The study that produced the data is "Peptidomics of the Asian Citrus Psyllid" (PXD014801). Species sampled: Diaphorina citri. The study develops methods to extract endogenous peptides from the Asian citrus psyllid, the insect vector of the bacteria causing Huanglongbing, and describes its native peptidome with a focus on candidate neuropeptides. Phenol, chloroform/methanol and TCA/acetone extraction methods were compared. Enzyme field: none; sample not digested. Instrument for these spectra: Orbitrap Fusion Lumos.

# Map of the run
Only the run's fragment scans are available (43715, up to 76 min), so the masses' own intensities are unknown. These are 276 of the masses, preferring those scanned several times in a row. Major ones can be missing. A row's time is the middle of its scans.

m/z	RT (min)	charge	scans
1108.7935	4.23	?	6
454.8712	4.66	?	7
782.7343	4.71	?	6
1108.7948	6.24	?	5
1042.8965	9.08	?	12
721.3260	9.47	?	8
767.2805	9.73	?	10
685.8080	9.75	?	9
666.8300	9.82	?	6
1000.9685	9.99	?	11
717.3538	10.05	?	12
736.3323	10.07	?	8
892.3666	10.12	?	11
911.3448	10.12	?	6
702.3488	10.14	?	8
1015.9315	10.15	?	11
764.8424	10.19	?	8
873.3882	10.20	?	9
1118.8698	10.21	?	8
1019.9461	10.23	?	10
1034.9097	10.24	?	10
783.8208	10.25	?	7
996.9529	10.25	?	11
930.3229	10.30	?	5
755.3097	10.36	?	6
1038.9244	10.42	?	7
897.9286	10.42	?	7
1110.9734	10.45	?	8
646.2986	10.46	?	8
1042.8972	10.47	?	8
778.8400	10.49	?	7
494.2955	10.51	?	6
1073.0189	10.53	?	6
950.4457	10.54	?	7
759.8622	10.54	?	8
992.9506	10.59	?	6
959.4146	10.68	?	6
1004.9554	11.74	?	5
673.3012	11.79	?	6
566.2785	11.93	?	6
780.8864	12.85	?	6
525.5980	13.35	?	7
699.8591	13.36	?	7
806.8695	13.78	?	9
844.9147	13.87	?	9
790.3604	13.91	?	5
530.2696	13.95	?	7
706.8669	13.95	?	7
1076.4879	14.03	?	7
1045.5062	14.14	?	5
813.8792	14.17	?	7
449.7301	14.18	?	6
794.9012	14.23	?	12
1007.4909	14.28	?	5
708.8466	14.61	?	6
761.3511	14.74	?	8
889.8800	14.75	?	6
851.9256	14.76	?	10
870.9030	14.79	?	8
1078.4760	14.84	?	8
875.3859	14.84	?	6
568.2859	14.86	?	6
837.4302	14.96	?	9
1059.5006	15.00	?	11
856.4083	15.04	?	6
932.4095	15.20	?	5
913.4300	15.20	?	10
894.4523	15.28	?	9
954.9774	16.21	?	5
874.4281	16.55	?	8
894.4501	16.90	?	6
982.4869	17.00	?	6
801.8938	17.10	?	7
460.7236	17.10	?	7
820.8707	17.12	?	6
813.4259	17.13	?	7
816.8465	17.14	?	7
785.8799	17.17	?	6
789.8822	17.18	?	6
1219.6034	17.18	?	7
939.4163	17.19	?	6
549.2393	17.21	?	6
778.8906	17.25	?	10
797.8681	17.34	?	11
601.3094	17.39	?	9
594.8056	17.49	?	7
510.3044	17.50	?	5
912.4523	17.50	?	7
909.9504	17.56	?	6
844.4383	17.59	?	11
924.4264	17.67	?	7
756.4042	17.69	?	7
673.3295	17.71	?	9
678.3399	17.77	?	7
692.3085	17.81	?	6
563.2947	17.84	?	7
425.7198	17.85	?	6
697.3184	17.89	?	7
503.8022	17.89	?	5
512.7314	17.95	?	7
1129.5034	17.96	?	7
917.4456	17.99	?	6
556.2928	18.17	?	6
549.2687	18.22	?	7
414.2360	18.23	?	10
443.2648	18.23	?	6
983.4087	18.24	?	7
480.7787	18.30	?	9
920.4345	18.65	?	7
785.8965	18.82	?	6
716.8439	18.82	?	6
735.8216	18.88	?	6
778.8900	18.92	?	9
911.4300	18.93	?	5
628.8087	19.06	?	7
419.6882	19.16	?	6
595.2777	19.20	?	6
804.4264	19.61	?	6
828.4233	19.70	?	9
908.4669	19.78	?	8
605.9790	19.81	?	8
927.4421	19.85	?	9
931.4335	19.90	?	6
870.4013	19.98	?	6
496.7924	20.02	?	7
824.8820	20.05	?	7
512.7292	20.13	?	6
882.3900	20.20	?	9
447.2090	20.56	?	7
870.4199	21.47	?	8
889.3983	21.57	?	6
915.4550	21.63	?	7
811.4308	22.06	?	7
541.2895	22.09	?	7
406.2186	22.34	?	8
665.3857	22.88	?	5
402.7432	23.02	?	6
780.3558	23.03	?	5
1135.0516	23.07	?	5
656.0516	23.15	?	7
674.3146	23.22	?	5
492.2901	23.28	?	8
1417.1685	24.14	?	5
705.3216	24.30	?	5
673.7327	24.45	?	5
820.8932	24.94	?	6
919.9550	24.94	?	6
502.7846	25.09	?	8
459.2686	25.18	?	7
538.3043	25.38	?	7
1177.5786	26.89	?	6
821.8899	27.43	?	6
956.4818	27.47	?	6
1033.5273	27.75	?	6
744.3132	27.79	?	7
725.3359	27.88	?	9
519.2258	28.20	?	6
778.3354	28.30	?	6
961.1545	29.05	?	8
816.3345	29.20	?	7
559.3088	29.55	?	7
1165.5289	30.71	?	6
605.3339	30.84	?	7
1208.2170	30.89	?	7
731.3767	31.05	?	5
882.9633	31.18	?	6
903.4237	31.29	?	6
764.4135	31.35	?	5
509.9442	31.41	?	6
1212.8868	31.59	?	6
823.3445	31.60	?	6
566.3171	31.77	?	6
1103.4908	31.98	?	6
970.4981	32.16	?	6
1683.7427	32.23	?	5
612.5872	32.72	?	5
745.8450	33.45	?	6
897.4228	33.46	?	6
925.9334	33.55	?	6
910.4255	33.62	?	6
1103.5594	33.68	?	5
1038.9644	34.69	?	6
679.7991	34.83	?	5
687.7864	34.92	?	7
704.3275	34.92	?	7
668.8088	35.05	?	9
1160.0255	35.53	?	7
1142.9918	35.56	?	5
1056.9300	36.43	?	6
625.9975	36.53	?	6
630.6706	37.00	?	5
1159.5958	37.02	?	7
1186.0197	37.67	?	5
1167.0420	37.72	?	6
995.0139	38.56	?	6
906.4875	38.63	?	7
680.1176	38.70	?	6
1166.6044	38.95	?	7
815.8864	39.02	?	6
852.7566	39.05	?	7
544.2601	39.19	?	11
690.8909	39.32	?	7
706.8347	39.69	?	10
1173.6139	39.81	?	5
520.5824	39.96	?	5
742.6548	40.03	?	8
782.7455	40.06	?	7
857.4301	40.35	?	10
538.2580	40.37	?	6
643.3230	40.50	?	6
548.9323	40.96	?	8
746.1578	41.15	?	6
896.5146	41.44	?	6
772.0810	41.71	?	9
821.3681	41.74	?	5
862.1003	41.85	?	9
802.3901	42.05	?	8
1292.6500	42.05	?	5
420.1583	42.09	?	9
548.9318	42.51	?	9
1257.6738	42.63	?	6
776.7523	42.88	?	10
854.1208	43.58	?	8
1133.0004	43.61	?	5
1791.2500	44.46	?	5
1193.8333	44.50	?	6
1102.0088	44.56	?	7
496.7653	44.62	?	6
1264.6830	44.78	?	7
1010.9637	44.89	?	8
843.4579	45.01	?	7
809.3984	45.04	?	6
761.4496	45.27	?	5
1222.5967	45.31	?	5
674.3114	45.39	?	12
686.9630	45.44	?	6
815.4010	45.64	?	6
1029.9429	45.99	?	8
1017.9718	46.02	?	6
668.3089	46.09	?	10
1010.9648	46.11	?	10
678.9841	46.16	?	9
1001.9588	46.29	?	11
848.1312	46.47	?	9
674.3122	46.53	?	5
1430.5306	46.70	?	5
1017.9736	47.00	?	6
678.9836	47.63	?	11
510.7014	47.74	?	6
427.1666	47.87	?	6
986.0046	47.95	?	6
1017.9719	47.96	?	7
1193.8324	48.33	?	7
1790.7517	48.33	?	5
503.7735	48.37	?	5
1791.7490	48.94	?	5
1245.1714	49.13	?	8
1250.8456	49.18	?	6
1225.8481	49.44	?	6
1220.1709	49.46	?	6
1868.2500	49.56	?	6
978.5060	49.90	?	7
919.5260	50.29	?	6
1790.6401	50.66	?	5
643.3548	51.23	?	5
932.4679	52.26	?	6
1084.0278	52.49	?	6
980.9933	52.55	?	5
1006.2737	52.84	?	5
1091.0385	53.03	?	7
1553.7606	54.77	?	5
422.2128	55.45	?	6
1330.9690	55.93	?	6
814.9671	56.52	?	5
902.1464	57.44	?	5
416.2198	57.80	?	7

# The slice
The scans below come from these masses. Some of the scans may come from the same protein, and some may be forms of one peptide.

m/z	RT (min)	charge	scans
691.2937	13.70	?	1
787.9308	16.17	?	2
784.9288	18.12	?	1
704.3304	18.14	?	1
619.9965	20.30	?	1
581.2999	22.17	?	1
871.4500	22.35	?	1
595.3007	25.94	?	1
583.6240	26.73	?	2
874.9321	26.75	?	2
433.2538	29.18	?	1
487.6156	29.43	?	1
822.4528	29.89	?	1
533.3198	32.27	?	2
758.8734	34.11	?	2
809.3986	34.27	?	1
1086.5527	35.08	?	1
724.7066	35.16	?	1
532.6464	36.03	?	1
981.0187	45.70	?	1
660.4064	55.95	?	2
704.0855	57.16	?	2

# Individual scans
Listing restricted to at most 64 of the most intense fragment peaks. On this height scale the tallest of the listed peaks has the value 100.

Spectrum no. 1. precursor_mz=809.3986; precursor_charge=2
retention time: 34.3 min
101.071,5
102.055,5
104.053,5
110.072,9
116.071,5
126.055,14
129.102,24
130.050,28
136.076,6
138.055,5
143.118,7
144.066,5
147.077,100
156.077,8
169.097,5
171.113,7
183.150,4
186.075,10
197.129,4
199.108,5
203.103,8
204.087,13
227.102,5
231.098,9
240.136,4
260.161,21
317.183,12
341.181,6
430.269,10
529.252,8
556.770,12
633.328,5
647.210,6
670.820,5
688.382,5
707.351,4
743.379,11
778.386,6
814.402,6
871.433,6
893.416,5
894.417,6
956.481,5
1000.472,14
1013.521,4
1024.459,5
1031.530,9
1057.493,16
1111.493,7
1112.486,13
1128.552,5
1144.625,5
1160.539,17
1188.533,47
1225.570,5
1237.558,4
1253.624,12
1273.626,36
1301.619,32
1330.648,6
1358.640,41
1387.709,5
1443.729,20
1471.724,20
Leading candidate: TEDQLRAGEGMIGLQ
P(correct): 0.99
Source protein: LOW QUALITY PROTEIN: muscle-specific protein 20-like (LOC103519993, A0A3Q0JF18)
Labelled peaks: 101.071 imm(Q), 102.055 imm(E), 104.053 imm(M), 130.050 y1-NH3, 143.118 int. IG-CO, 147.077 y1, 171.113 int. IG, 203.103 a2, 231.098 b2, 260.161 y2, 317.183 y3, 430.269 y4, 529.252 b10++, 670.820 b13-H2O++, 814.402 b7, 871.433 b8, 1000.472 b9, 1013.521 y10-H2O, 1031.530 y10, 1057.493 b10, 1144.625 y11, 1160.539 a11, 1188.533 b11, 1273.626 a12, 1301.619 b12, 1330.648 a13, 1358.640 b13, 1387.709 y13, 1443.729 a14, 1471.724 b14

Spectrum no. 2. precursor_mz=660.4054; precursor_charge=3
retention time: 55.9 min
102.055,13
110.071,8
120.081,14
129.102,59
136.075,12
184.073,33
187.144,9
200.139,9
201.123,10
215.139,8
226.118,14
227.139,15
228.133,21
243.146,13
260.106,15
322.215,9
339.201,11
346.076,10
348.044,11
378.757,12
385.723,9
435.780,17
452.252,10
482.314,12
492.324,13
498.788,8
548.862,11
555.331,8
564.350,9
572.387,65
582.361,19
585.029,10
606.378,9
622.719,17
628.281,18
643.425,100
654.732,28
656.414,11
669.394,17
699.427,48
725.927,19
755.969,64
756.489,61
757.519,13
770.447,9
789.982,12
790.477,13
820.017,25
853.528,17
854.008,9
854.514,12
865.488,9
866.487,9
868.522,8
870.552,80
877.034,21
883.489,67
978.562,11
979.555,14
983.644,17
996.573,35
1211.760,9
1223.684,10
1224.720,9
Leading candidate: [Acetyl]-ALNKLSVDLLNLAGKRVL
P(correct): 0.99
Source protein: Phosphoglycerate kinase (LOC103510946, A0A1S3D5F9)
Labelled peaks: 200.139 int. LN-CO, 201.123 int. LS, 227.139 b2, 228.133 int. LN, 243.146 int. NK, 322.215 y6++, 378.757 y7++, 435.780 y8++, 452.252 b4-NH3, 492.324 y9++, 498.788 b9++, 548.862 y10++, 555.331 b10++, 564.350 b5-H2O, 572.387 y5, 582.361 b5, 585.029 y16+++, 606.378 y11++, 622.719 y17+++, 643.425 y6, 654.732 p-NH3+++, 669.394 b6, 699.427 y13++, 755.969 y14++, 820.017 y15++, 853.528 y8-NH3, 868.522 y16-NH3++, 870.552 y8, 877.034 y16++, 883.489 b8, 978.562 b9-H2O, 979.555 b9-NH3, 983.644 y9, 996.573 b9

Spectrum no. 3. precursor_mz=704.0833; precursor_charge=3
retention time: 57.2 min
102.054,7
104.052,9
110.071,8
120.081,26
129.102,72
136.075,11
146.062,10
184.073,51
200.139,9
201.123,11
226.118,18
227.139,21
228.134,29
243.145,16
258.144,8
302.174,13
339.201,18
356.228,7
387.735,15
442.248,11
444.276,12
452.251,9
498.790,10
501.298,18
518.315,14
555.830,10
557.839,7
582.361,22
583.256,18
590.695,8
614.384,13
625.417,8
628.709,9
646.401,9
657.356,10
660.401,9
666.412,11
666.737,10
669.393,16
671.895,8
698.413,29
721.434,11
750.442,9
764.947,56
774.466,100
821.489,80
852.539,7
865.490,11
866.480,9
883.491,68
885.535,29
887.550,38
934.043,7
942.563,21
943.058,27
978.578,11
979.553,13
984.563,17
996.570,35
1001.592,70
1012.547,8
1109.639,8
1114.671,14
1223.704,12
Against scan 2, the neutral mass is about 131.03 Da heavier. Recurring here: scan 2's b2, b5, b6, b8, b9 and b9++. Moved by the same mass, divided by the ion's charge: that scan's y6 to 774.466 (y7 here), y6++ to 387.735 (y7++ here), y7++ to 444.276 (y8++ here), y8 to 1001.592 (y9 here), y8++ to 501.298 (y9++ here).
Leading candidate: [Acetyl]-ALNKLSVDLLNLAGKRVLM
P(correct): 0.99
Source protein: Phosphoglycerate kinase (LOC103510946, A0A1S3D5F9)
Labelled peaks: 104.052 imm(M), 200.139 int. LN-CO, 201.123 int. LS, 227.139 b2, 228.134 int. LN, 243.145 int. NK, 356.228 int. LNK, 387.735 y7++, 442.248 b8++, 444.276 y8++, 452.251 b4-NH3, 498.790 b9++, 501.298 y9++, 518.315 y4, 557.839 y10++, 582.361 b5, 590.695 y16+++, 614.384 y11++, 628.709 y17+++, 646.401 y5, 669.393 b6, 671.895 y12++, 698.413 p-NH3+++, 721.434 y13++, 750.442 b7-H2O, 764.947 y14++, 774.466 y7, 821.489 y15++, 865.490 b8-H2O, 883.491 b8, 885.535 y16++, 887.550 y8, 934.043 y17-NH3++, 942.563 y17++, 943.058 y17++ 13C, 979.553 b9-NH3, 984.563 y9-NH3, 996.570 b9, 1001.592 y9, 1109.639 b10, 1114.671 y10, 1223.704 b11

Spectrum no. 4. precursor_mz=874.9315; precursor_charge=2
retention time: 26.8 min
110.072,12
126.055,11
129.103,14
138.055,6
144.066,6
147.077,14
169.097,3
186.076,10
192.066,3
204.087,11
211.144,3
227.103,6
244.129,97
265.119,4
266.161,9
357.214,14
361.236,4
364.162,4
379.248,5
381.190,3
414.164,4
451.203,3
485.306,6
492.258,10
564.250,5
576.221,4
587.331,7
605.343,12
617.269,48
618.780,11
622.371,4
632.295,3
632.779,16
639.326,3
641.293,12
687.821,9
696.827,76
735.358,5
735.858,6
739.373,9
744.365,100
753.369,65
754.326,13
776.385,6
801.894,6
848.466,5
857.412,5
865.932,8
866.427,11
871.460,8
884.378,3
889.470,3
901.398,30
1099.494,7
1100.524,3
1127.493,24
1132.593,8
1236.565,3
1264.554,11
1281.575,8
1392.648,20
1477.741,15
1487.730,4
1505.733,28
Leading candidate: [Gln->pyro-Glu]-QSRFDHFPEHKLPQ
P(correct): 0.99
Source protein: Magnesium-dependent phosphatase 1-like isoform X1 (LOC103515172, A0A1S4EIW7)
Labelled peaks: 110.072 imm(H), 147.077 y1, 211.144 int. LP, 227.103 y2-NH3, 244.129 y2, 266.161 int. HK, 357.214 y3, 364.162 int. PEH, 379.248 int. HKL, 451.203 b7++, 485.306 y4, 492.258 int. PEHK, 564.250 b9++, 605.343 y5-NH3, 617.269 b5, 622.371 y5, 632.779 b10++, 687.821 b11-H2O++, 696.827 b11++, 744.365 b12-H2O++, 753.369 b12++, 754.326 b6, 801.894 b13++, 848.466 y7, 865.932 p-H2O++, 866.427 p-H2O++ 13C, 884.378 b7-NH3, 901.398 b7, 1099.494 a9, 1127.493 b9, 1132.593 y9, 1236.565 a10, 1264.554 b10, 1392.648 b11, 1477.741 a12, 1487.730 b12-H2O, 1505.733 b12

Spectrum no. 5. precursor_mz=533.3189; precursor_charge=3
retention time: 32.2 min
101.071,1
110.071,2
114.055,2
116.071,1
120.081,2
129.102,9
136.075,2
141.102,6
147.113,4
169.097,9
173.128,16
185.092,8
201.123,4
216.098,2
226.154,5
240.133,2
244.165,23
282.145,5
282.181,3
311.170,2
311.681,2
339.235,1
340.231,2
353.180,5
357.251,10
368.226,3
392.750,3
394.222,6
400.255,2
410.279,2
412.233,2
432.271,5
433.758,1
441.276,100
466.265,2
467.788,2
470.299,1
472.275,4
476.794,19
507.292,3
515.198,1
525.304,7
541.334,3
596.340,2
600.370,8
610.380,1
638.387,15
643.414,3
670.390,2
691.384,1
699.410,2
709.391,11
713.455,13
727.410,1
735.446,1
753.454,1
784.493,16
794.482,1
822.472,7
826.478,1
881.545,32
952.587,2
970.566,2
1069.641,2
Leading candidate: TVNTIVNNVATKVPK
P(correct): 0.90
Source protein: Uncharacterized protein LOC103510471 (LOC103510471, A0A1S3D3A4)
Labelled peaks: 129.102 y1-H2O, 147.113 y1, 173.128 a2, 201.123 b2, 226.154 y2-H2O, 244.165 y2, 643.414 y6, 699.410 y13++, 970.566 y9, 1069.641 y10

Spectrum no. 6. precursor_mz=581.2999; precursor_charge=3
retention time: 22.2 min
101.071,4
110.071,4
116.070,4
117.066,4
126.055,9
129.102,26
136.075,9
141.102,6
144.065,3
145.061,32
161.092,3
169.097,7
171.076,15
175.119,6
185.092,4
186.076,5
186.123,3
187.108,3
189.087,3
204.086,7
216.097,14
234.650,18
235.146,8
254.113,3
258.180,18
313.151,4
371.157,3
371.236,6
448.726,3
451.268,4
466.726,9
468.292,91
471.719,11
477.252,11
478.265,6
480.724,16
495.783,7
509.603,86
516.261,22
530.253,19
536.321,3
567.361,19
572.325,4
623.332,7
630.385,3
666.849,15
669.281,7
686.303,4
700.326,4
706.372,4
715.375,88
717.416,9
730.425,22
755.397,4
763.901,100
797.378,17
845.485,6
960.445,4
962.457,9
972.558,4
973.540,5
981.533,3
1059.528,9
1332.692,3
Leading candidate: SGAPPSGESGGKYVPPVR
P(correct): 0.99
Source protein: Eukaryotic translation initiation factor 3 subunit A (LOC103510513, A0A1S3D369)
Labelled peaks: 117.066 a2, 136.075 imm(Y), 141.102 int. AP-CO, 145.061 b2, 169.097 int. AP, 175.119 y1, 185.092 int. PS, 186.123 y3++, 216.097 b3, 234.650 y4++, 313.151 b4, 371.157 int. PSGE, 371.236 y3, 451.268 y4-NH3, 468.292 y4, 509.603 y15+++, 567.361 y5, 623.332 y12++, 666.849 y13++, 706.372 y14-H2O++, 715.375 y14++, 730.425 y6, 763.901 y15++, 972.558 y9, 1332.692 y13

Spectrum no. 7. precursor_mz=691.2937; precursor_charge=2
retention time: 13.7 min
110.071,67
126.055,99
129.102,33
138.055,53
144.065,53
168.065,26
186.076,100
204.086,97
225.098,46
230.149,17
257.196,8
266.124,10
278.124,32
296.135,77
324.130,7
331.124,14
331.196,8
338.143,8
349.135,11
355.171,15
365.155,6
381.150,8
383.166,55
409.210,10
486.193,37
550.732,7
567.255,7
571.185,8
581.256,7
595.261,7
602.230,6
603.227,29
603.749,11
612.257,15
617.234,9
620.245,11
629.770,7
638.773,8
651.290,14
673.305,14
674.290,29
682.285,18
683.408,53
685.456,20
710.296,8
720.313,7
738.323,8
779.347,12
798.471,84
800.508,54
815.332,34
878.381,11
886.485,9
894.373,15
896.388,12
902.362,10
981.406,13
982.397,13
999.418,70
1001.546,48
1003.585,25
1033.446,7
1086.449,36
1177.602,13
Leading candidate: SAHSPSPTMHQDS
P(correct): 0.99
Source protein: Microtubule-associated protein (LOC103508001, A0A1S4EA97)
Labelled peaks: 110.071 imm(H), 278.124 b3-H2O, 296.135 b3, 331.124 y3-H2O, 349.135 y3, 355.171 a4, 365.155 b4-H2O, 381.150 int. HQD, 383.166 b4, 486.193 y4, 567.255 b6, 581.256 b11++, 595.261 int. PTMHQ, 603.749 y11-NH3++, 612.257 y11++, 617.234 y5, 629.770 b12-H2O++, 638.773 b12++, 651.290 int. PSPTMH, 682.285 p-H2O++, 710.296 int. PTMHQD, 815.332 y7, 878.381 b9-H2O, 896.388 b9, 902.362 y8, 981.406 y9-H2O, 982.397 y9-NH3, 999.418 y9, 1033.446 b10, 1086.449 y10

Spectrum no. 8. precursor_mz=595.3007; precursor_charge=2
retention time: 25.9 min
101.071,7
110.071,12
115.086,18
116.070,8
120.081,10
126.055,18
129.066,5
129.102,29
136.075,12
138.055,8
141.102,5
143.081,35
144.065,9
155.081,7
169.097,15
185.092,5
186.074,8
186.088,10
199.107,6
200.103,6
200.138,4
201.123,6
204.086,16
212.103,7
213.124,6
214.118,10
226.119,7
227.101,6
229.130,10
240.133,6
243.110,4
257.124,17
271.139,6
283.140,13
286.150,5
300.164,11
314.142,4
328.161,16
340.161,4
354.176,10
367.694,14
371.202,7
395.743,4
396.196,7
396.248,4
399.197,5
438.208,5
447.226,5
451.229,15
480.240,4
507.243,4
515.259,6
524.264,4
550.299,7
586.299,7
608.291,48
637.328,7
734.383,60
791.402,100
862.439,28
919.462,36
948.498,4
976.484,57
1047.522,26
Leading candidate: AAAGGAGPSVRFE
P(correct): 0.99
Source protein: Eukaryotic translation initiation factor 3 subunit A (LOC103510513, A0A1S3D369)
Labelled peaks: 101.071 int. AG-CO, 115.086 a2, 120.081 imm(F), 129.066 int. AG, 143.081 b2, 155.081 int. GP, 185.092 int. PS, 186.088 int. AGG, 200.103 int. AAG, 214.118 b3, 226.119 int. AGP, 243.110 int. GGAG, 257.124 int. AAGG, 271.139 b4, 283.140 int. GAGP, 300.164 a5, 328.161 b5, 367.694 y6++, 371.202 a6, 399.197 b6, 438.208 b7-H2O, 451.229 y3, 515.259 y11-H2O++, 524.264 y11++, 550.299 y4, 586.299 p-H2O++, 637.328 y5, 734.383 y6, 791.402 y7, 862.439 y8, 919.462 y9, 976.484 y10, 1047.522 y11

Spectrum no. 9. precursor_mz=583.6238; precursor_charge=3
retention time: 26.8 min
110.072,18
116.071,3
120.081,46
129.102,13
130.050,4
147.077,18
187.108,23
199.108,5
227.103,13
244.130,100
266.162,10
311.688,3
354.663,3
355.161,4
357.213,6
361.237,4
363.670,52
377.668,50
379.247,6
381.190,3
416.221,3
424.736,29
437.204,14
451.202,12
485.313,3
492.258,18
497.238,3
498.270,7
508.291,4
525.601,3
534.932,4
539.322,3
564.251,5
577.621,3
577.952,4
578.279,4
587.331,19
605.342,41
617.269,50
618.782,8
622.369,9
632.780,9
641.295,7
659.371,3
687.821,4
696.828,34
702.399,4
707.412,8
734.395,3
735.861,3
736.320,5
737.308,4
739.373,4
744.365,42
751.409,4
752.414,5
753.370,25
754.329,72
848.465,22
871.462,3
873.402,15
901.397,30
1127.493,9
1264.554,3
Same neutral mass as scan 4, in a different charge state and at about the same time. The peaks in common include that scan's b11++, b12++, y1, y2, y3, y4, y5 and y7.
Leading candidate: [Gln->pyro-Glu]-QSRFDHFPEHKLPQ
P(correct): 0.99
Source protein: Magnesium-dependent phosphatase 1-like isoform X1 (LOC103515172, A0A1S4EIW7)
Labelled peaks: 110.072 imm(H), 120.081 imm(F), 130.050 y1-NH3, 147.077 y1, 227.103 y2-NH3, 244.130 y2, 266.162 int. HK, 311.688 y5++, 357.213 y3, 377.668 b6++, 379.247 int. HKL, 416.221 y7-NH3++, 424.736 y7++, 451.202 b7++, 485.313 y4, 492.258 int. PEHK, 498.270 y8++, 508.291 int. EHKL, 564.251 b9++, 577.621 p-H2O+++, 577.952 p-NH3+++, 605.342 y5-NH3, 617.269 b5, 622.369 y5, 632.780 b10++, 687.821 b11-H2O++, 696.828 b11++, 702.399 int. PEHKLP, 736.320 b6-H2O, 737.308 b6-NH3, 744.365 b12-H2O++, 751.409 y6, 753.370 b12++, 754.329 b6, 848.465 y7, 873.402 a7, 901.397 b7, 1127.493 b9, 1264.554 b10

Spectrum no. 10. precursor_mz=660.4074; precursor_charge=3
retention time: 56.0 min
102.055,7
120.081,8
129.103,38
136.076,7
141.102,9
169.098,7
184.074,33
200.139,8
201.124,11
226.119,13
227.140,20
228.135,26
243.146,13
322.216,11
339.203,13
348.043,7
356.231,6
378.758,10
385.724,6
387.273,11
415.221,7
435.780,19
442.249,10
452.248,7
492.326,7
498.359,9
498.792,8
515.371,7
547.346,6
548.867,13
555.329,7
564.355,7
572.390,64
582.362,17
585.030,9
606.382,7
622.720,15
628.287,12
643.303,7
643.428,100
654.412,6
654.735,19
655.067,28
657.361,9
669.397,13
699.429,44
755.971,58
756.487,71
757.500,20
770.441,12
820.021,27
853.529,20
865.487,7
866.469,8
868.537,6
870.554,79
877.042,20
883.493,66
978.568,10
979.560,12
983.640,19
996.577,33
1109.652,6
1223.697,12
Same precursor as scan 2 and at about the same time. The peaks in common include that scan's y10++, y11++, y13++, y14++, y15++, y16++, y16+++ and y17+++.
Leading candidate: [Acetyl]-ALNKLSVDLLNLAGKRVL
P(correct): 0.99
Source protein: Phosphoglycerate kinase (LOC103510946, A0A1S3D5F9)
Labelled peaks: 200.139 int. LN-CO, 201.124 int. LS, 227.140 b2, 228.135 int. LN, 243.146 int. NK, 322.216 y6++, 356.231 int. LNK, 378.758 y7++, 387.273 y3, 415.221 int. LSVD, 435.780 y8++, 442.249 b8++, 452.248 b4-NH3, 492.326 y9++, 498.792 b9++, 515.371 y4, 548.867 y10++, 555.329 b10++, 564.355 b5-H2O, 572.390 y5, 582.362 b5, 585.030 y16+++, 606.382 y11++, 622.720 y17+++, 643.428 y6, 654.735 p-NH3+++, 655.067 p-NH3+++ 13C, 669.397 b6, 699.429 y13++, 755.971 y14++, 820.021 y15++, 853.529 y8-NH3, 865.487 b8-H2O, 866.469 b8-NH3, 868.537 y16-NH3++, 870.554 y8, 877.042 y16++, 883.493 b8, 978.568 b9-H2O, 983.640 y9, 996.577 b9, 1109.652 b10, 1223.697 b11

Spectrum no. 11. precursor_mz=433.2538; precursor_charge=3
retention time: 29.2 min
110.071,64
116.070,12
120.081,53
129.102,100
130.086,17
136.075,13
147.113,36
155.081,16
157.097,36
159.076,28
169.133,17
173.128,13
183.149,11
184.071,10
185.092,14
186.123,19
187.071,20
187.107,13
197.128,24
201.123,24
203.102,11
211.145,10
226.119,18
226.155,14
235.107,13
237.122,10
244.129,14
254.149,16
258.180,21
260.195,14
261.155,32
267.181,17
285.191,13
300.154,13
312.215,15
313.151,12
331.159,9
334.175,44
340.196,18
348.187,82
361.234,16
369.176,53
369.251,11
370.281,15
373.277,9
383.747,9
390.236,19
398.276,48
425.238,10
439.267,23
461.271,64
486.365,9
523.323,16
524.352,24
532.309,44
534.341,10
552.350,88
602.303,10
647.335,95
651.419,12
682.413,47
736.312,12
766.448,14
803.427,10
Leading candidate: GKVLPGVDALSNK
P(correct): 0.99
Source protein: Phosphoglycerate kinase (LOC103510946, A0A1S3D5F9)
Labelled peaks: 129.102 y1-H2O, 130.086 y1-NH3, 147.113 y1, 186.123 b2, 244.129 y2-NH3, 254.149 int. PGV, 261.155 y2, 267.181 b3-H2O, 285.191 b3, 300.154 int. DAL, 331.159 y3-NH3, 348.187 y3, 369.176 int. PGVD, 370.281 a4, 398.276 b4, 461.271 y4, 524.352 a6, 532.309 y5, 534.341 b6-H2O, 552.350 b6, 647.335 y6, 651.419 b7, 766.448 b8, 803.427 y8

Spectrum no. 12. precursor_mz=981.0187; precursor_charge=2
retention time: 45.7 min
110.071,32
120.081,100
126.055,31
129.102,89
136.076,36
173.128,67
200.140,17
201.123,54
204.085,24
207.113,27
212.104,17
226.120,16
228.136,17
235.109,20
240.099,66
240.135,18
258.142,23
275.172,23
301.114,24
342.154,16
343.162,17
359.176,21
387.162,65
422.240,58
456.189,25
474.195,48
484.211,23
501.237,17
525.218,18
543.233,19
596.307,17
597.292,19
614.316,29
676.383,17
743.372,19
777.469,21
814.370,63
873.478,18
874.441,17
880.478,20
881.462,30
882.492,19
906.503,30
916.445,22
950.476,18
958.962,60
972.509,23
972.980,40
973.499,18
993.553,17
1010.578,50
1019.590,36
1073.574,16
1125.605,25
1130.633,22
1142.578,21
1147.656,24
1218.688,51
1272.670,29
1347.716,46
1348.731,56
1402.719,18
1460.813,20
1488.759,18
Leading candidate: SIADNLEAQLENKIFQK
P(correct): 0.99
Source protein: Pseudouridylate synthase 1 homolog (LOC103509769, A0A3Q0IU94)
Labelled peaks: 120.081 imm(F), 129.102 y1-H2O, 173.128 a2, 201.123 b2, 258.142 y2-NH3, 275.172 y2, 301.114 int. ADN, 343.162 int. DNL, 422.240 y3, 484.211 b5-NH3, 501.237 b5, 596.307 b6-H2O, 597.292 b6-NH3, 614.316 b6, 743.372 b7, 777.469 y6, 906.503 y7, 972.509 p-NH3++, 1019.590 y8, 1130.633 y9-NH3, 1147.656 y9, 1218.688 y10, 1347.716 y11, 1348.731 y11 13C, 1460.813 y12

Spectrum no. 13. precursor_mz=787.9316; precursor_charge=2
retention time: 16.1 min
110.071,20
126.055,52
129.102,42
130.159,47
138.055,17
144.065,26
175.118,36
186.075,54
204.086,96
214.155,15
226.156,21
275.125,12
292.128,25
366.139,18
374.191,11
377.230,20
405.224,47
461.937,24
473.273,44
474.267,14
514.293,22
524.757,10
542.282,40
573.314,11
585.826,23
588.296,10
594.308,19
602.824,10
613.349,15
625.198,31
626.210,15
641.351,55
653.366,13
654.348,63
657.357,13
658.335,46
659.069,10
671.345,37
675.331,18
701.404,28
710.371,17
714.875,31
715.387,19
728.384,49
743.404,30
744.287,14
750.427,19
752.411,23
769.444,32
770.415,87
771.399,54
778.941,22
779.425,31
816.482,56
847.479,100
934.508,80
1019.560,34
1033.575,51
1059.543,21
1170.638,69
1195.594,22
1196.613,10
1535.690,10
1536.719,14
Leading candidate: APVHHVSPPHQQLK
P(correct): 0.99
Source protein: Adhesive plaque matrix protein-like (LOC113472239, A0A3Q0JGZ0)
Labelled peaks: 110.071 imm(H), 129.102 y1-H2O, 275.125 int. HH, 374.191 int. VHH, 377.230 a4, 405.224 b4, 542.282 b5, 585.826 y10++, 594.308 b11++, 641.351 b6, 653.366 y5, 654.348 y11++, 658.335 b12++, 710.371 b7-H2O, 714.875 b13++, 728.384 b7, 743.404 y13-H2O++, 750.427 y6, 752.411 y13++, 779.425 p-NH3++, 847.479 y7, 934.508 y8, 1033.575 y9, 1059.543 b10, 1170.638 y10

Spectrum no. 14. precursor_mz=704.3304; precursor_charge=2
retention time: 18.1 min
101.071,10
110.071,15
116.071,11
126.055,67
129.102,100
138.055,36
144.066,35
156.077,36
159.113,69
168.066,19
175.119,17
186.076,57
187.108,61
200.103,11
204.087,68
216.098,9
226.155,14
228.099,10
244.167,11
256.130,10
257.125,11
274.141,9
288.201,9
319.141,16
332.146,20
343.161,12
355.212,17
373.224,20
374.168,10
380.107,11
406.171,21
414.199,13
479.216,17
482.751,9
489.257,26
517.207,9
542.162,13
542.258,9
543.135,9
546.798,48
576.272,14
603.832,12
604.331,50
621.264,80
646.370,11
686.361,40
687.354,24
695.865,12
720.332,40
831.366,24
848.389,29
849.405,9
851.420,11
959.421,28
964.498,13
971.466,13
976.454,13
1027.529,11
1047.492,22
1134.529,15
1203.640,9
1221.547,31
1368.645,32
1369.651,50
Leading candidate: SVSSAQQVSQSYH
P(correct): 0.99
Source protein: Uncharacterized protein LOC113472238 (LOC113472238, A0A3Q0JGY6)
Labelled peaks: 101.071 imm(Q), 110.071 imm(H), 156.077 y1, 159.113 a2, 187.108 b2, 256.130 b3-H2O, 274.141 b3, 319.141 y2, 343.161 b4-H2O, 374.168 int. SSAQ, 406.171 y3, 414.199 b5-H2O, 517.207 y4-NH3, 542.258 b6-H2O, 621.264 y5, 720.332 y6, 831.366 y7-NH3, 848.389 y7, 959.421 y8-NH3, 976.454 y8, 1047.492 y9, 1134.529 y10, 1221.547 y11

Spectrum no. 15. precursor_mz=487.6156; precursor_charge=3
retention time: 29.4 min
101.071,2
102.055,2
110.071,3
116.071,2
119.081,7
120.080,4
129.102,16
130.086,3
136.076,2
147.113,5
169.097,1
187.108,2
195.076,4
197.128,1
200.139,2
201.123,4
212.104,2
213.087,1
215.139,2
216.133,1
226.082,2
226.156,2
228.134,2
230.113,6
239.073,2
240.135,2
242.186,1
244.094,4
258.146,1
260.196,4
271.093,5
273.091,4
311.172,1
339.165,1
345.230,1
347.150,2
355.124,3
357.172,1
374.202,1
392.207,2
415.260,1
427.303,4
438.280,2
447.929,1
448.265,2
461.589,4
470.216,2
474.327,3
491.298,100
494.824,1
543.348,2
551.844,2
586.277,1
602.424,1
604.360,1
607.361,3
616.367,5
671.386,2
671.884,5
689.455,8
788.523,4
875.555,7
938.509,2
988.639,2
Leading candidate: TQENLSVSKTLLK
P(correct): 0.99
Source protein: Adhesive plaque matrix protein-like (LOC113472239, A0A3Q0JGZ0)
Labelled peaks: 101.071 imm(Q), 102.055 imm(E), 129.102 y1-H2O, 130.086 y1-NH3, 147.113 y1, 212.104 b2-H2O, 213.087 b2-NH3, 230.113 b2, 242.186 y2-H2O, 260.196 y2, 345.230 y6++, 438.280 y8++, 474.327 y4, 494.824 y9++, 551.844 y10++, 586.277 b5, 602.424 y5, 607.361 y11-H2O++, 616.367 y11++, 671.386 y12-H2O++, 671.884 y12-NH3++, 689.455 y6, 788.523 y7, 875.555 y8, 988.639 y9

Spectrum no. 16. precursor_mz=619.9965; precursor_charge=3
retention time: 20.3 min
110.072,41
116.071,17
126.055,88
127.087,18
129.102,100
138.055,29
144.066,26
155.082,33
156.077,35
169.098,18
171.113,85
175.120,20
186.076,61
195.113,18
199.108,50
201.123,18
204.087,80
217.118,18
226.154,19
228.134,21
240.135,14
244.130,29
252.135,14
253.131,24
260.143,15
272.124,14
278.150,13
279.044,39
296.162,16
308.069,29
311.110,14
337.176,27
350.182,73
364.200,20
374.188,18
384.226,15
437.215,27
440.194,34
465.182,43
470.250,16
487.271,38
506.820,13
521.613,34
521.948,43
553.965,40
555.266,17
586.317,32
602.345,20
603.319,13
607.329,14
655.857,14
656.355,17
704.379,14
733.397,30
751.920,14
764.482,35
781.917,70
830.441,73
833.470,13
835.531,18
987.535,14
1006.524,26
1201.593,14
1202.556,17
Leading candidate: TPPPPYKAPVHHVSPPH
P(correct): 0.99
Source protein: Adhesive plaque matrix protein-like (LOC113472239, A0A3Q0JGZ0)
Labelled peaks: 110.072 imm(H), 156.077 y1, 171.113 a2, 199.108 b2, 253.131 y2, 278.150 b3-H2O, 296.162 b3, 337.176 y6++, 350.182 y3, 437.215 y4, 521.613 y14+++, 521.948 y14+++ 13C, 553.965 y15+++, 586.317 y16+++, 733.397 y13++, 781.917 y14++, 830.441 y15++, 1006.524 y9

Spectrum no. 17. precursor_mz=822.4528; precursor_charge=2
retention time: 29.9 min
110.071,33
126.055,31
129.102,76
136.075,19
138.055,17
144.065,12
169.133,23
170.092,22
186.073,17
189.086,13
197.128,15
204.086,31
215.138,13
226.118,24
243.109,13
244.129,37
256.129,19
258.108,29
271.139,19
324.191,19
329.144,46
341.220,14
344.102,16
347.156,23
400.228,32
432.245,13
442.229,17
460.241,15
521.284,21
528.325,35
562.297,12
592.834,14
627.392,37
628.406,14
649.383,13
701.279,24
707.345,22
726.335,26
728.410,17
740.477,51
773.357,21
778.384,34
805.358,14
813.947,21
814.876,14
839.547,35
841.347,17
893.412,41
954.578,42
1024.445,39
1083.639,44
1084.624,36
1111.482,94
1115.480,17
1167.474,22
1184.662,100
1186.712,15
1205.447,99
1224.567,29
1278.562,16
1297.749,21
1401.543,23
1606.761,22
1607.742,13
Leading candidate: TSSALTEDVLVKRPQ
P(correct): 0.99
Source protein: SAP domain-containing ribonucleoprotein isoform X1 (LOC103512243, A0A1S3D643)
Labelled peaks: 189.086 b2, 226.118 y2-H2O, 244.129 y2, 258.108 b3-H2O, 329.144 b4-H2O, 347.156 b4, 400.228 y3, 432.245 a5, 442.229 b5-H2O, 460.241 b5, 528.325 y4, 592.834 y10++, 627.392 y5, 649.383 y11++, 728.410 y13++, 740.477 y6, 805.358 b8, 813.947 p-NH3++, 839.547 y7, 954.578 y8, 1184.662 y10, 1297.749 y11

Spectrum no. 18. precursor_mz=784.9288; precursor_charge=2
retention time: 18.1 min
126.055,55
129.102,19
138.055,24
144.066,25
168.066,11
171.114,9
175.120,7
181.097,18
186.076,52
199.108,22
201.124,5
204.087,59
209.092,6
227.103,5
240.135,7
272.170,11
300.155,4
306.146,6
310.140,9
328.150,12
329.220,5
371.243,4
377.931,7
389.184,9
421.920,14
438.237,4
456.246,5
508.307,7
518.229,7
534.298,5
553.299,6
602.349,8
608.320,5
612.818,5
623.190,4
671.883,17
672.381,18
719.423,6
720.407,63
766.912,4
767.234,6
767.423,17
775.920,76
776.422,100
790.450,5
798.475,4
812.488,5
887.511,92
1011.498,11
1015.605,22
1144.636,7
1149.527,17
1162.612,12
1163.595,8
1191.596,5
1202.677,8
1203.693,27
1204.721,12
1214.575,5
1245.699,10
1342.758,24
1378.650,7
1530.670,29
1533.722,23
Leading candidate: EPPTEKPAGKYVPR
P(correct): 0.99
Source protein: Eukaryotic translation initiation factor 3 subunit A (LOC103510513, A0A1S3D369)
Labelled peaks: 175.120 y1, 199.108 a2, 209.092 b2-H2O, 227.103 b2, 272.170 y2, 306.146 b3-H2O, 310.140 int. PTE-H2O, 328.150 int. PTE, 371.243 y3, 456.246 int. PTEK, 508.307 y9++, 534.298 y4, 553.299 int. PPTEK, 671.883 y12++, 672.381 y12++ 13C, 719.423 y6, 720.407 y13++, 775.920 p-H2O++, 776.422 p-NH3++, 790.450 y7, 887.511 y8, 1015.605 y9, 1144.636 y10, 1245.699 y11, 1342.758 y12

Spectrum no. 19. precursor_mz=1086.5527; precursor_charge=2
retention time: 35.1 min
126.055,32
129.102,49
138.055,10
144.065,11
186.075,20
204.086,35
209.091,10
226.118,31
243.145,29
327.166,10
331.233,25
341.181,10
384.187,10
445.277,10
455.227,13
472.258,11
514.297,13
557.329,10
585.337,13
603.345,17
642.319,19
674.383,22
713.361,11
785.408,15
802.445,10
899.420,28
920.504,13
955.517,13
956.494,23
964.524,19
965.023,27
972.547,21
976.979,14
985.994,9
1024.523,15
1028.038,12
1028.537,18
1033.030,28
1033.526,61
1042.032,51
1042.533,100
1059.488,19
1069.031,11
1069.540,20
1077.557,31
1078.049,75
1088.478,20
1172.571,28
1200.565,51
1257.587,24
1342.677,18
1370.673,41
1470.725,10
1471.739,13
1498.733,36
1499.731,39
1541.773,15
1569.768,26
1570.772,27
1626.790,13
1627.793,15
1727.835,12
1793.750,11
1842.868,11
Leading candidate: EDQLRAGEGMIGLQAGTNKLA
P(correct): 0.98
Source protein: LOW QUALITY PROTEIN: muscle-specific protein 20-like (LOC103519993, A0A3Q0JF18)
Labelled peaks: 243.145 int. NK, 331.233 y3, 445.277 y4, 585.337 y6-H2O, 603.345 y6, 642.319 b5, 674.383 y7, 713.361 b6, 785.408 y8-NH3, 802.445 y8, 899.420 b8, 955.517 y10-NH3, 964.524 y19++, 965.023 y19++ 13C, 972.547 y10, 976.979 b19-NH3++, 1033.030 b20-H2O++, 1033.526 b20-NH3++, 1042.032 b20++, 1042.533 b20++ 13C, 1077.557 p-H2O++, 1078.049 p-NH3++, 1172.571 a11, 1200.565 b11, 1257.587 b12, 1342.677 a13, 1370.673 b13, 1498.733 b14, 1499.731 b14 13C, 1541.773 a15, 1569.768 b15, 1570.772 b15 13C, 1626.790 b16, 1627.793 b16 13C, 1727.835 b17

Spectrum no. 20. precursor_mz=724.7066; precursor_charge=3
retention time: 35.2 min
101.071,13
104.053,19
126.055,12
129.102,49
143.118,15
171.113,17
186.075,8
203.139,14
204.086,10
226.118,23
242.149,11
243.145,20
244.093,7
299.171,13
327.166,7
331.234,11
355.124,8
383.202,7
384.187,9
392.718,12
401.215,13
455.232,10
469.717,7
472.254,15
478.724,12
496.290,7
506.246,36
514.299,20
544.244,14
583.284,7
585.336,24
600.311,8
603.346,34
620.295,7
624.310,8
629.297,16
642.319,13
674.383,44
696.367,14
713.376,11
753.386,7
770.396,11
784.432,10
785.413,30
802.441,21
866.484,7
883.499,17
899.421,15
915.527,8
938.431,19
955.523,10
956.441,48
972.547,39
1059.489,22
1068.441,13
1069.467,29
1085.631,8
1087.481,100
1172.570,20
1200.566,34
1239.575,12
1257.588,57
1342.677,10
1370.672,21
The same neutral mass as scan 19, at another charge and at about the same time. The peaks in common include scan 19's b11, b12, b13, y3, y6, y7, y8 and y10.
Leading candidate: EDQLRAGEGMIGLQAGTNKLA
P(correct): 0.99
Source protein: LOW QUALITY PROTEIN: muscle-specific protein 20-like (LOC103519993, A0A3Q0JF18)
Labelled peaks: 101.071 imm(Q), 104.053 imm(M), 143.118 int. IG-CO, 171.113 int. IG, 203.139 y2, 242.149 int. QL, 243.145 int. NK, 244.093 int. DQ, 299.171 int. GLQ, 331.234 y3, 355.124 b3-H2O, 392.718 y8-H2O++, 401.215 int. GTNK, 469.717 b9-H2O++, 478.724 b9++, 544.244 b10++, 585.336 y6-H2O, 603.346 y6, 620.295 b12-H2O++, 624.310 b5-H2O, 629.297 b12++, 642.319 b5, 674.383 y7, 784.432 y8-H2O, 785.413 y8-NH3, 802.441 y8, 899.421 b8, 915.527 y9, 938.431 b9-H2O, 955.523 y10-NH3, 956.441 b9, 972.547 y10, 1059.489 a10, 1069.467 b10-H2O, 1085.631 y11, 1087.481 b10, 1172.570 a11, 1200.566 b11, 1239.575 b12-H2O, 1257.588 b12, 1342.677 a13, 1370.672 b13

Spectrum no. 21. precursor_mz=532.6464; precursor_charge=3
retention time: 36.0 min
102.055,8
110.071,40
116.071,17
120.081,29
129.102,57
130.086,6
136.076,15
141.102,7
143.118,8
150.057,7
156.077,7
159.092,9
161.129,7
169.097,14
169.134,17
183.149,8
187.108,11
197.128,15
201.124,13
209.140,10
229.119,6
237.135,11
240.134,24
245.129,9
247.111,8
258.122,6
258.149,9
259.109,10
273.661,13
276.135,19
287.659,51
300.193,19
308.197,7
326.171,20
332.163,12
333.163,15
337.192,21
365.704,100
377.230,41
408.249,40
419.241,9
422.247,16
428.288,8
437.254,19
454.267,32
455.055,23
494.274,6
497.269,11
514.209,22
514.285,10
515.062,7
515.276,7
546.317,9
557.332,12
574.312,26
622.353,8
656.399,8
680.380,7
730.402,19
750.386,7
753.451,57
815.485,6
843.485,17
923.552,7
Leading candidate: HVSLHVGIPVEKPAL
P(correct): 0.99
Source protein: 3-ketoacyl-CoA thiolase, mitochondrial isoform X1 (LOC103514425, A0A1S3DBF4)
Labelled peaks: 102.055 imm(E), 110.071 imm(H), 141.102 int. PA-CO, 169.097 int. PA, 169.134 int. PV-CO, 187.108 int. VS, 197.128 int. PV, 201.124 int. SL, 209.140 a2, 229.119 int. VE, 237.135 b2, 287.659 b5++, 300.193 y3, 326.171 int. PVE, 337.192 b6++, 365.704 b7++, 377.230 y7++, 419.241 b4-H2O, 422.247 b8++, 428.288 y4, 437.254 b4, 454.267 int. PVEK, 546.317 a5, 557.332 y5, 574.312 b5, 622.353 int. PVEKPA, 656.399 y6, 730.402 b7, 753.451 y7, 815.485 a8, 843.485 b8, 923.552 y9

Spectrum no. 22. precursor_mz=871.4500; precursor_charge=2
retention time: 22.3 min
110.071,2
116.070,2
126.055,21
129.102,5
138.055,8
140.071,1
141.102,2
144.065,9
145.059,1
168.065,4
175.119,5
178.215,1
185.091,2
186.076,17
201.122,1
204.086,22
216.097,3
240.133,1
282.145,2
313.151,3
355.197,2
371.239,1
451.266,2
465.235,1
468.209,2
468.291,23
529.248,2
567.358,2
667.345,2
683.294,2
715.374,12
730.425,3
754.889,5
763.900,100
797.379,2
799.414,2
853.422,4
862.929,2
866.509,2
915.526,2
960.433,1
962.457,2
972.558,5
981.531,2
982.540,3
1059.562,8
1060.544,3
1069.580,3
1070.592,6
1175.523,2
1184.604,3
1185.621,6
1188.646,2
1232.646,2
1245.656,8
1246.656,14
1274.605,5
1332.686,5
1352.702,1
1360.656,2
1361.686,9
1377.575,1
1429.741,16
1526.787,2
Same neutral mass as scan 6, at another charge and at about the same time. The peaks in common include that scan's y3, y4, y5, y6, y9, y13, y14++ and y15++.
Leading candidate: SGAPPSGESGGKYVPPVR
P(correct): 0.99
Source protein: Eukaryotic translation initiation factor 3 subunit A (LOC103510513, A0A1S3D369)
Labelled peaks: 145.059 b2, 175.119 y1, 185.091 int. PS, 216.097 b3, 282.145 int. PPS, 313.151 b4, 371.239 y3, 451.266 y4-NH3, 468.209 int. PPSGE, 468.291 y4, 567.358 y5, 683.294 b8, 715.374 y14++, 730.425 y6, 754.889 y15-H2O++, 763.900 y15++, 799.414 y16++, 862.929 p-NH3++, 915.526 y8, 972.558 y9, 1175.523 b13, 1188.646 y11, 1245.656 y12, 1274.605 b14, 1332.686 y13, 1429.741 y14, 1526.787 y15

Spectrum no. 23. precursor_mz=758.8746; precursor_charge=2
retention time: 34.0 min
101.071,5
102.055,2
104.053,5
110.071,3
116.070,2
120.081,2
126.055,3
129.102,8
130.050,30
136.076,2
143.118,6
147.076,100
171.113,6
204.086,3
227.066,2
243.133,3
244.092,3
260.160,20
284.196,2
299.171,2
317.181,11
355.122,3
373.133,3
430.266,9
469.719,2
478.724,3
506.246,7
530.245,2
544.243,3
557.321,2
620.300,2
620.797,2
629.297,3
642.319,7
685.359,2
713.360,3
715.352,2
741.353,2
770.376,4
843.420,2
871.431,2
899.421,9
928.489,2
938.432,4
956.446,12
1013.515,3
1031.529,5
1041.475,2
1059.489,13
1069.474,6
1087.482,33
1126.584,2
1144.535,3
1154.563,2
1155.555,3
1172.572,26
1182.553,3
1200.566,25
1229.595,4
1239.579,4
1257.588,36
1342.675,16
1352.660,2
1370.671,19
Compared with scan 1, this peptide measures about 101.05 Da lighter. The peaks in common include scan 1's y1, y2, y3, y4 and y10. Shifted by that mass, divided by the ion's charge: scan 1's b7 to 713.360 (b6 here), b8 to 770.376 (b7 here), b9 to 899.421 (b8 here), b10 to 956.446 (b9 here), b10++ to 478.724 (b9++ here).
Leading candidate: EDQLRAGEGMIGLQ
P(correct): 0.99
Source protein: LOW QUALITY PROTEIN: muscle-specific protein 20-like (LOC103519993, A0A3Q0JF18)
Labelled peaks: 101.071 imm(Q), 102.055 a1, 104.053 imm(M), 130.050 y1-NH3, 143.118 int. IG-CO, 147.076 y1, 171.113 int. IG, 227.066 b2-H2O, 243.133 y2-NH3, 244.092 int. DQ, 260.160 y2, 284.196 int. IGL, 299.171 y3-H2O, 317.181 y3, 355.122 b3-H2O, 373.133 b3, 430.266 y4, 469.719 b9-H2O++, 478.724 b9++, 544.243 b10++, 629.297 b12++, 642.319 b5, 685.359 a6, 713.360 b6, 770.376 b7, 871.431 a8, 899.421 b8, 938.432 b9-H2O, 956.446 b9, 1013.515 y10-H2O, 1031.529 y10, 1059.489 a10, 1069.474 b10-H2O, 1087.482 b10, 1172.572 a11, 1182.553 b11-H2O, 1200.566 b11, 1229.595 a12, 1239.579 b12-H2O, 1257.588 b12, 1342.675 a13, 1352.660 b13-H2O, 1370.671 b13

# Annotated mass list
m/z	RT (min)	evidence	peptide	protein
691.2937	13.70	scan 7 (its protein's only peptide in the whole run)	SAHSPSPTMHQDS	Microtubule-associated protein (A0A1S4EA97) (rests on one peptide)
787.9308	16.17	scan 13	APVHHVSPPHQQLK	Adhesive plaque matrix protein-like (A0A3Q0JGZ0)
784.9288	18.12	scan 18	EPPTEKPAGKYVPR	Eukaryotic translation initiation factor 3 subunit A (A0A1S3D369)
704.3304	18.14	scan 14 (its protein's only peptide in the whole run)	SVSSAQQVSQSYH	Uncharacterized protein LOC113472238 (A0A3Q0JGY6) (rests on one peptide)
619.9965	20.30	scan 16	TPPPPYKAPVHHVSPPH	Adhesive plaque matrix protein-like (A0A3Q0JGZ0)
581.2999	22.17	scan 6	SGAPPSGESGGKYVPPVR	Eukaryotic translation initiation factor 3 subunit A (A0A1S3D369)
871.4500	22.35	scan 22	SGAPPSGESGGKYVPPVR	Eukaryotic translation initiation factor 3 subunit A (A0A1S3D369)
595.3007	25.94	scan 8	AAAGGAGPSVRFE	Eukaryotic translation initiation factor 3 subunit A (A0A1S3D369)
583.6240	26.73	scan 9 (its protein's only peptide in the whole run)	[Gln->pyro-Glu]-QSRFDHFPEHKLPQ	Magnesium-dependent phosphatase 1-like isoform X1 (A0A1S4EIW7) (rests on one peptide)
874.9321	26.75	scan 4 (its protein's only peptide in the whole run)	[Gln->pyro-Glu]-QSRFDHFPEHKLPQ	Magnesium-dependent phosphatase 1-like isoform X1 (A0A1S4EIW7) (rests on one peptide)
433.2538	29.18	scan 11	GKVLPGVDALSNK	Phosphoglycerate kinase (A0A1S3D5F9)
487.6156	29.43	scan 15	TQENLSVSKTLLK	Adhesive plaque matrix protein-like (A0A3Q0JGZ0)
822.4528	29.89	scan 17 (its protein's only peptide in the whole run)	TSSALTEDVLVKRPQ	SAP domain-containing ribonucleoprotein isoform X1 (A0A1S3D643) (rests on one peptide)
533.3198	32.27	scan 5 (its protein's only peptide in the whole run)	TVNTIVNNVATKVPK	Uncharacterized protein LOC103510471 (A0A1S3D3A4) (rests on one peptide)
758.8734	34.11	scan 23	EDQLRAGEGMIGLQ	LOW QUALITY PROTEIN: muscle-specific protein 20-like (A0A3Q0JF18)
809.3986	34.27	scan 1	TEDQLRAGEGMIGLQ	LOW QUALITY PROTEIN: muscle-specific protein 20-like (A0A3Q0JF18)
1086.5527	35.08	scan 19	EDQLRAGEGMIGLQAGTNKLA	LOW QUALITY PROTEIN: muscle-specific protein 20-like (A0A3Q0JF18)
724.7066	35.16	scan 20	EDQLRAGEGMIGLQAGTNKLA	LOW QUALITY PROTEIN: muscle-specific protein 20-like (A0A3Q0JF18)
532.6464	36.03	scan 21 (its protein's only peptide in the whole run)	HVSLHVGIPVEKPAL	3-ketoacyl-CoA thiolase, mitochondrial isoform X1 (A0A1S3DBF4) (rests on one peptide)
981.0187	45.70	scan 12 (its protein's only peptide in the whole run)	SIADNLEAQLENKIFQK	Pseudouridylate synthase 1 homolog (A0A3Q0IU94) (rests on one peptide)
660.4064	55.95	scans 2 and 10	[Acetyl]-ALNKLSVDLLNLAGKRVL	Phosphoglycerate kinase (A0A1S3D5F9)
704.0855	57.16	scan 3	[Acetyl]-ALNKLSVDLLNLAGKRVLM	Phosphoglycerate kinase (A0A1S3D5F9)

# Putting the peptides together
- Scans 1, 19, 20 and 23: 3 peptides of LOW QUALITY PROTEIN: muscle-specific protein 20-like (LOC103519993, A0A3Q0JF18). These scans cover residues 128-149 of its 166 residues.
- Scans 2, 3, 10 and 11: 3 peptides of Phosphoglycerate kinase (LOC103510946, A0A1S3D5F9). These scans cover residues 2-20 and 403-415 of its 415 residues.
- Scans 6, 8, 18 and 22: 3 peptides of Eukaryotic translation initiation factor 3 subunit A (LOC103510513, A0A1S3D369). These scans cover residues 542-568 and 603-620 of its 930 residues.
- Scans 13, 15 and 16: 3 peptides of Adhesive plaque matrix protein-like (LOC113472239, A0A3Q0JGZ0). These scans cover residues 42-54 and 546-566 of its 855 residues.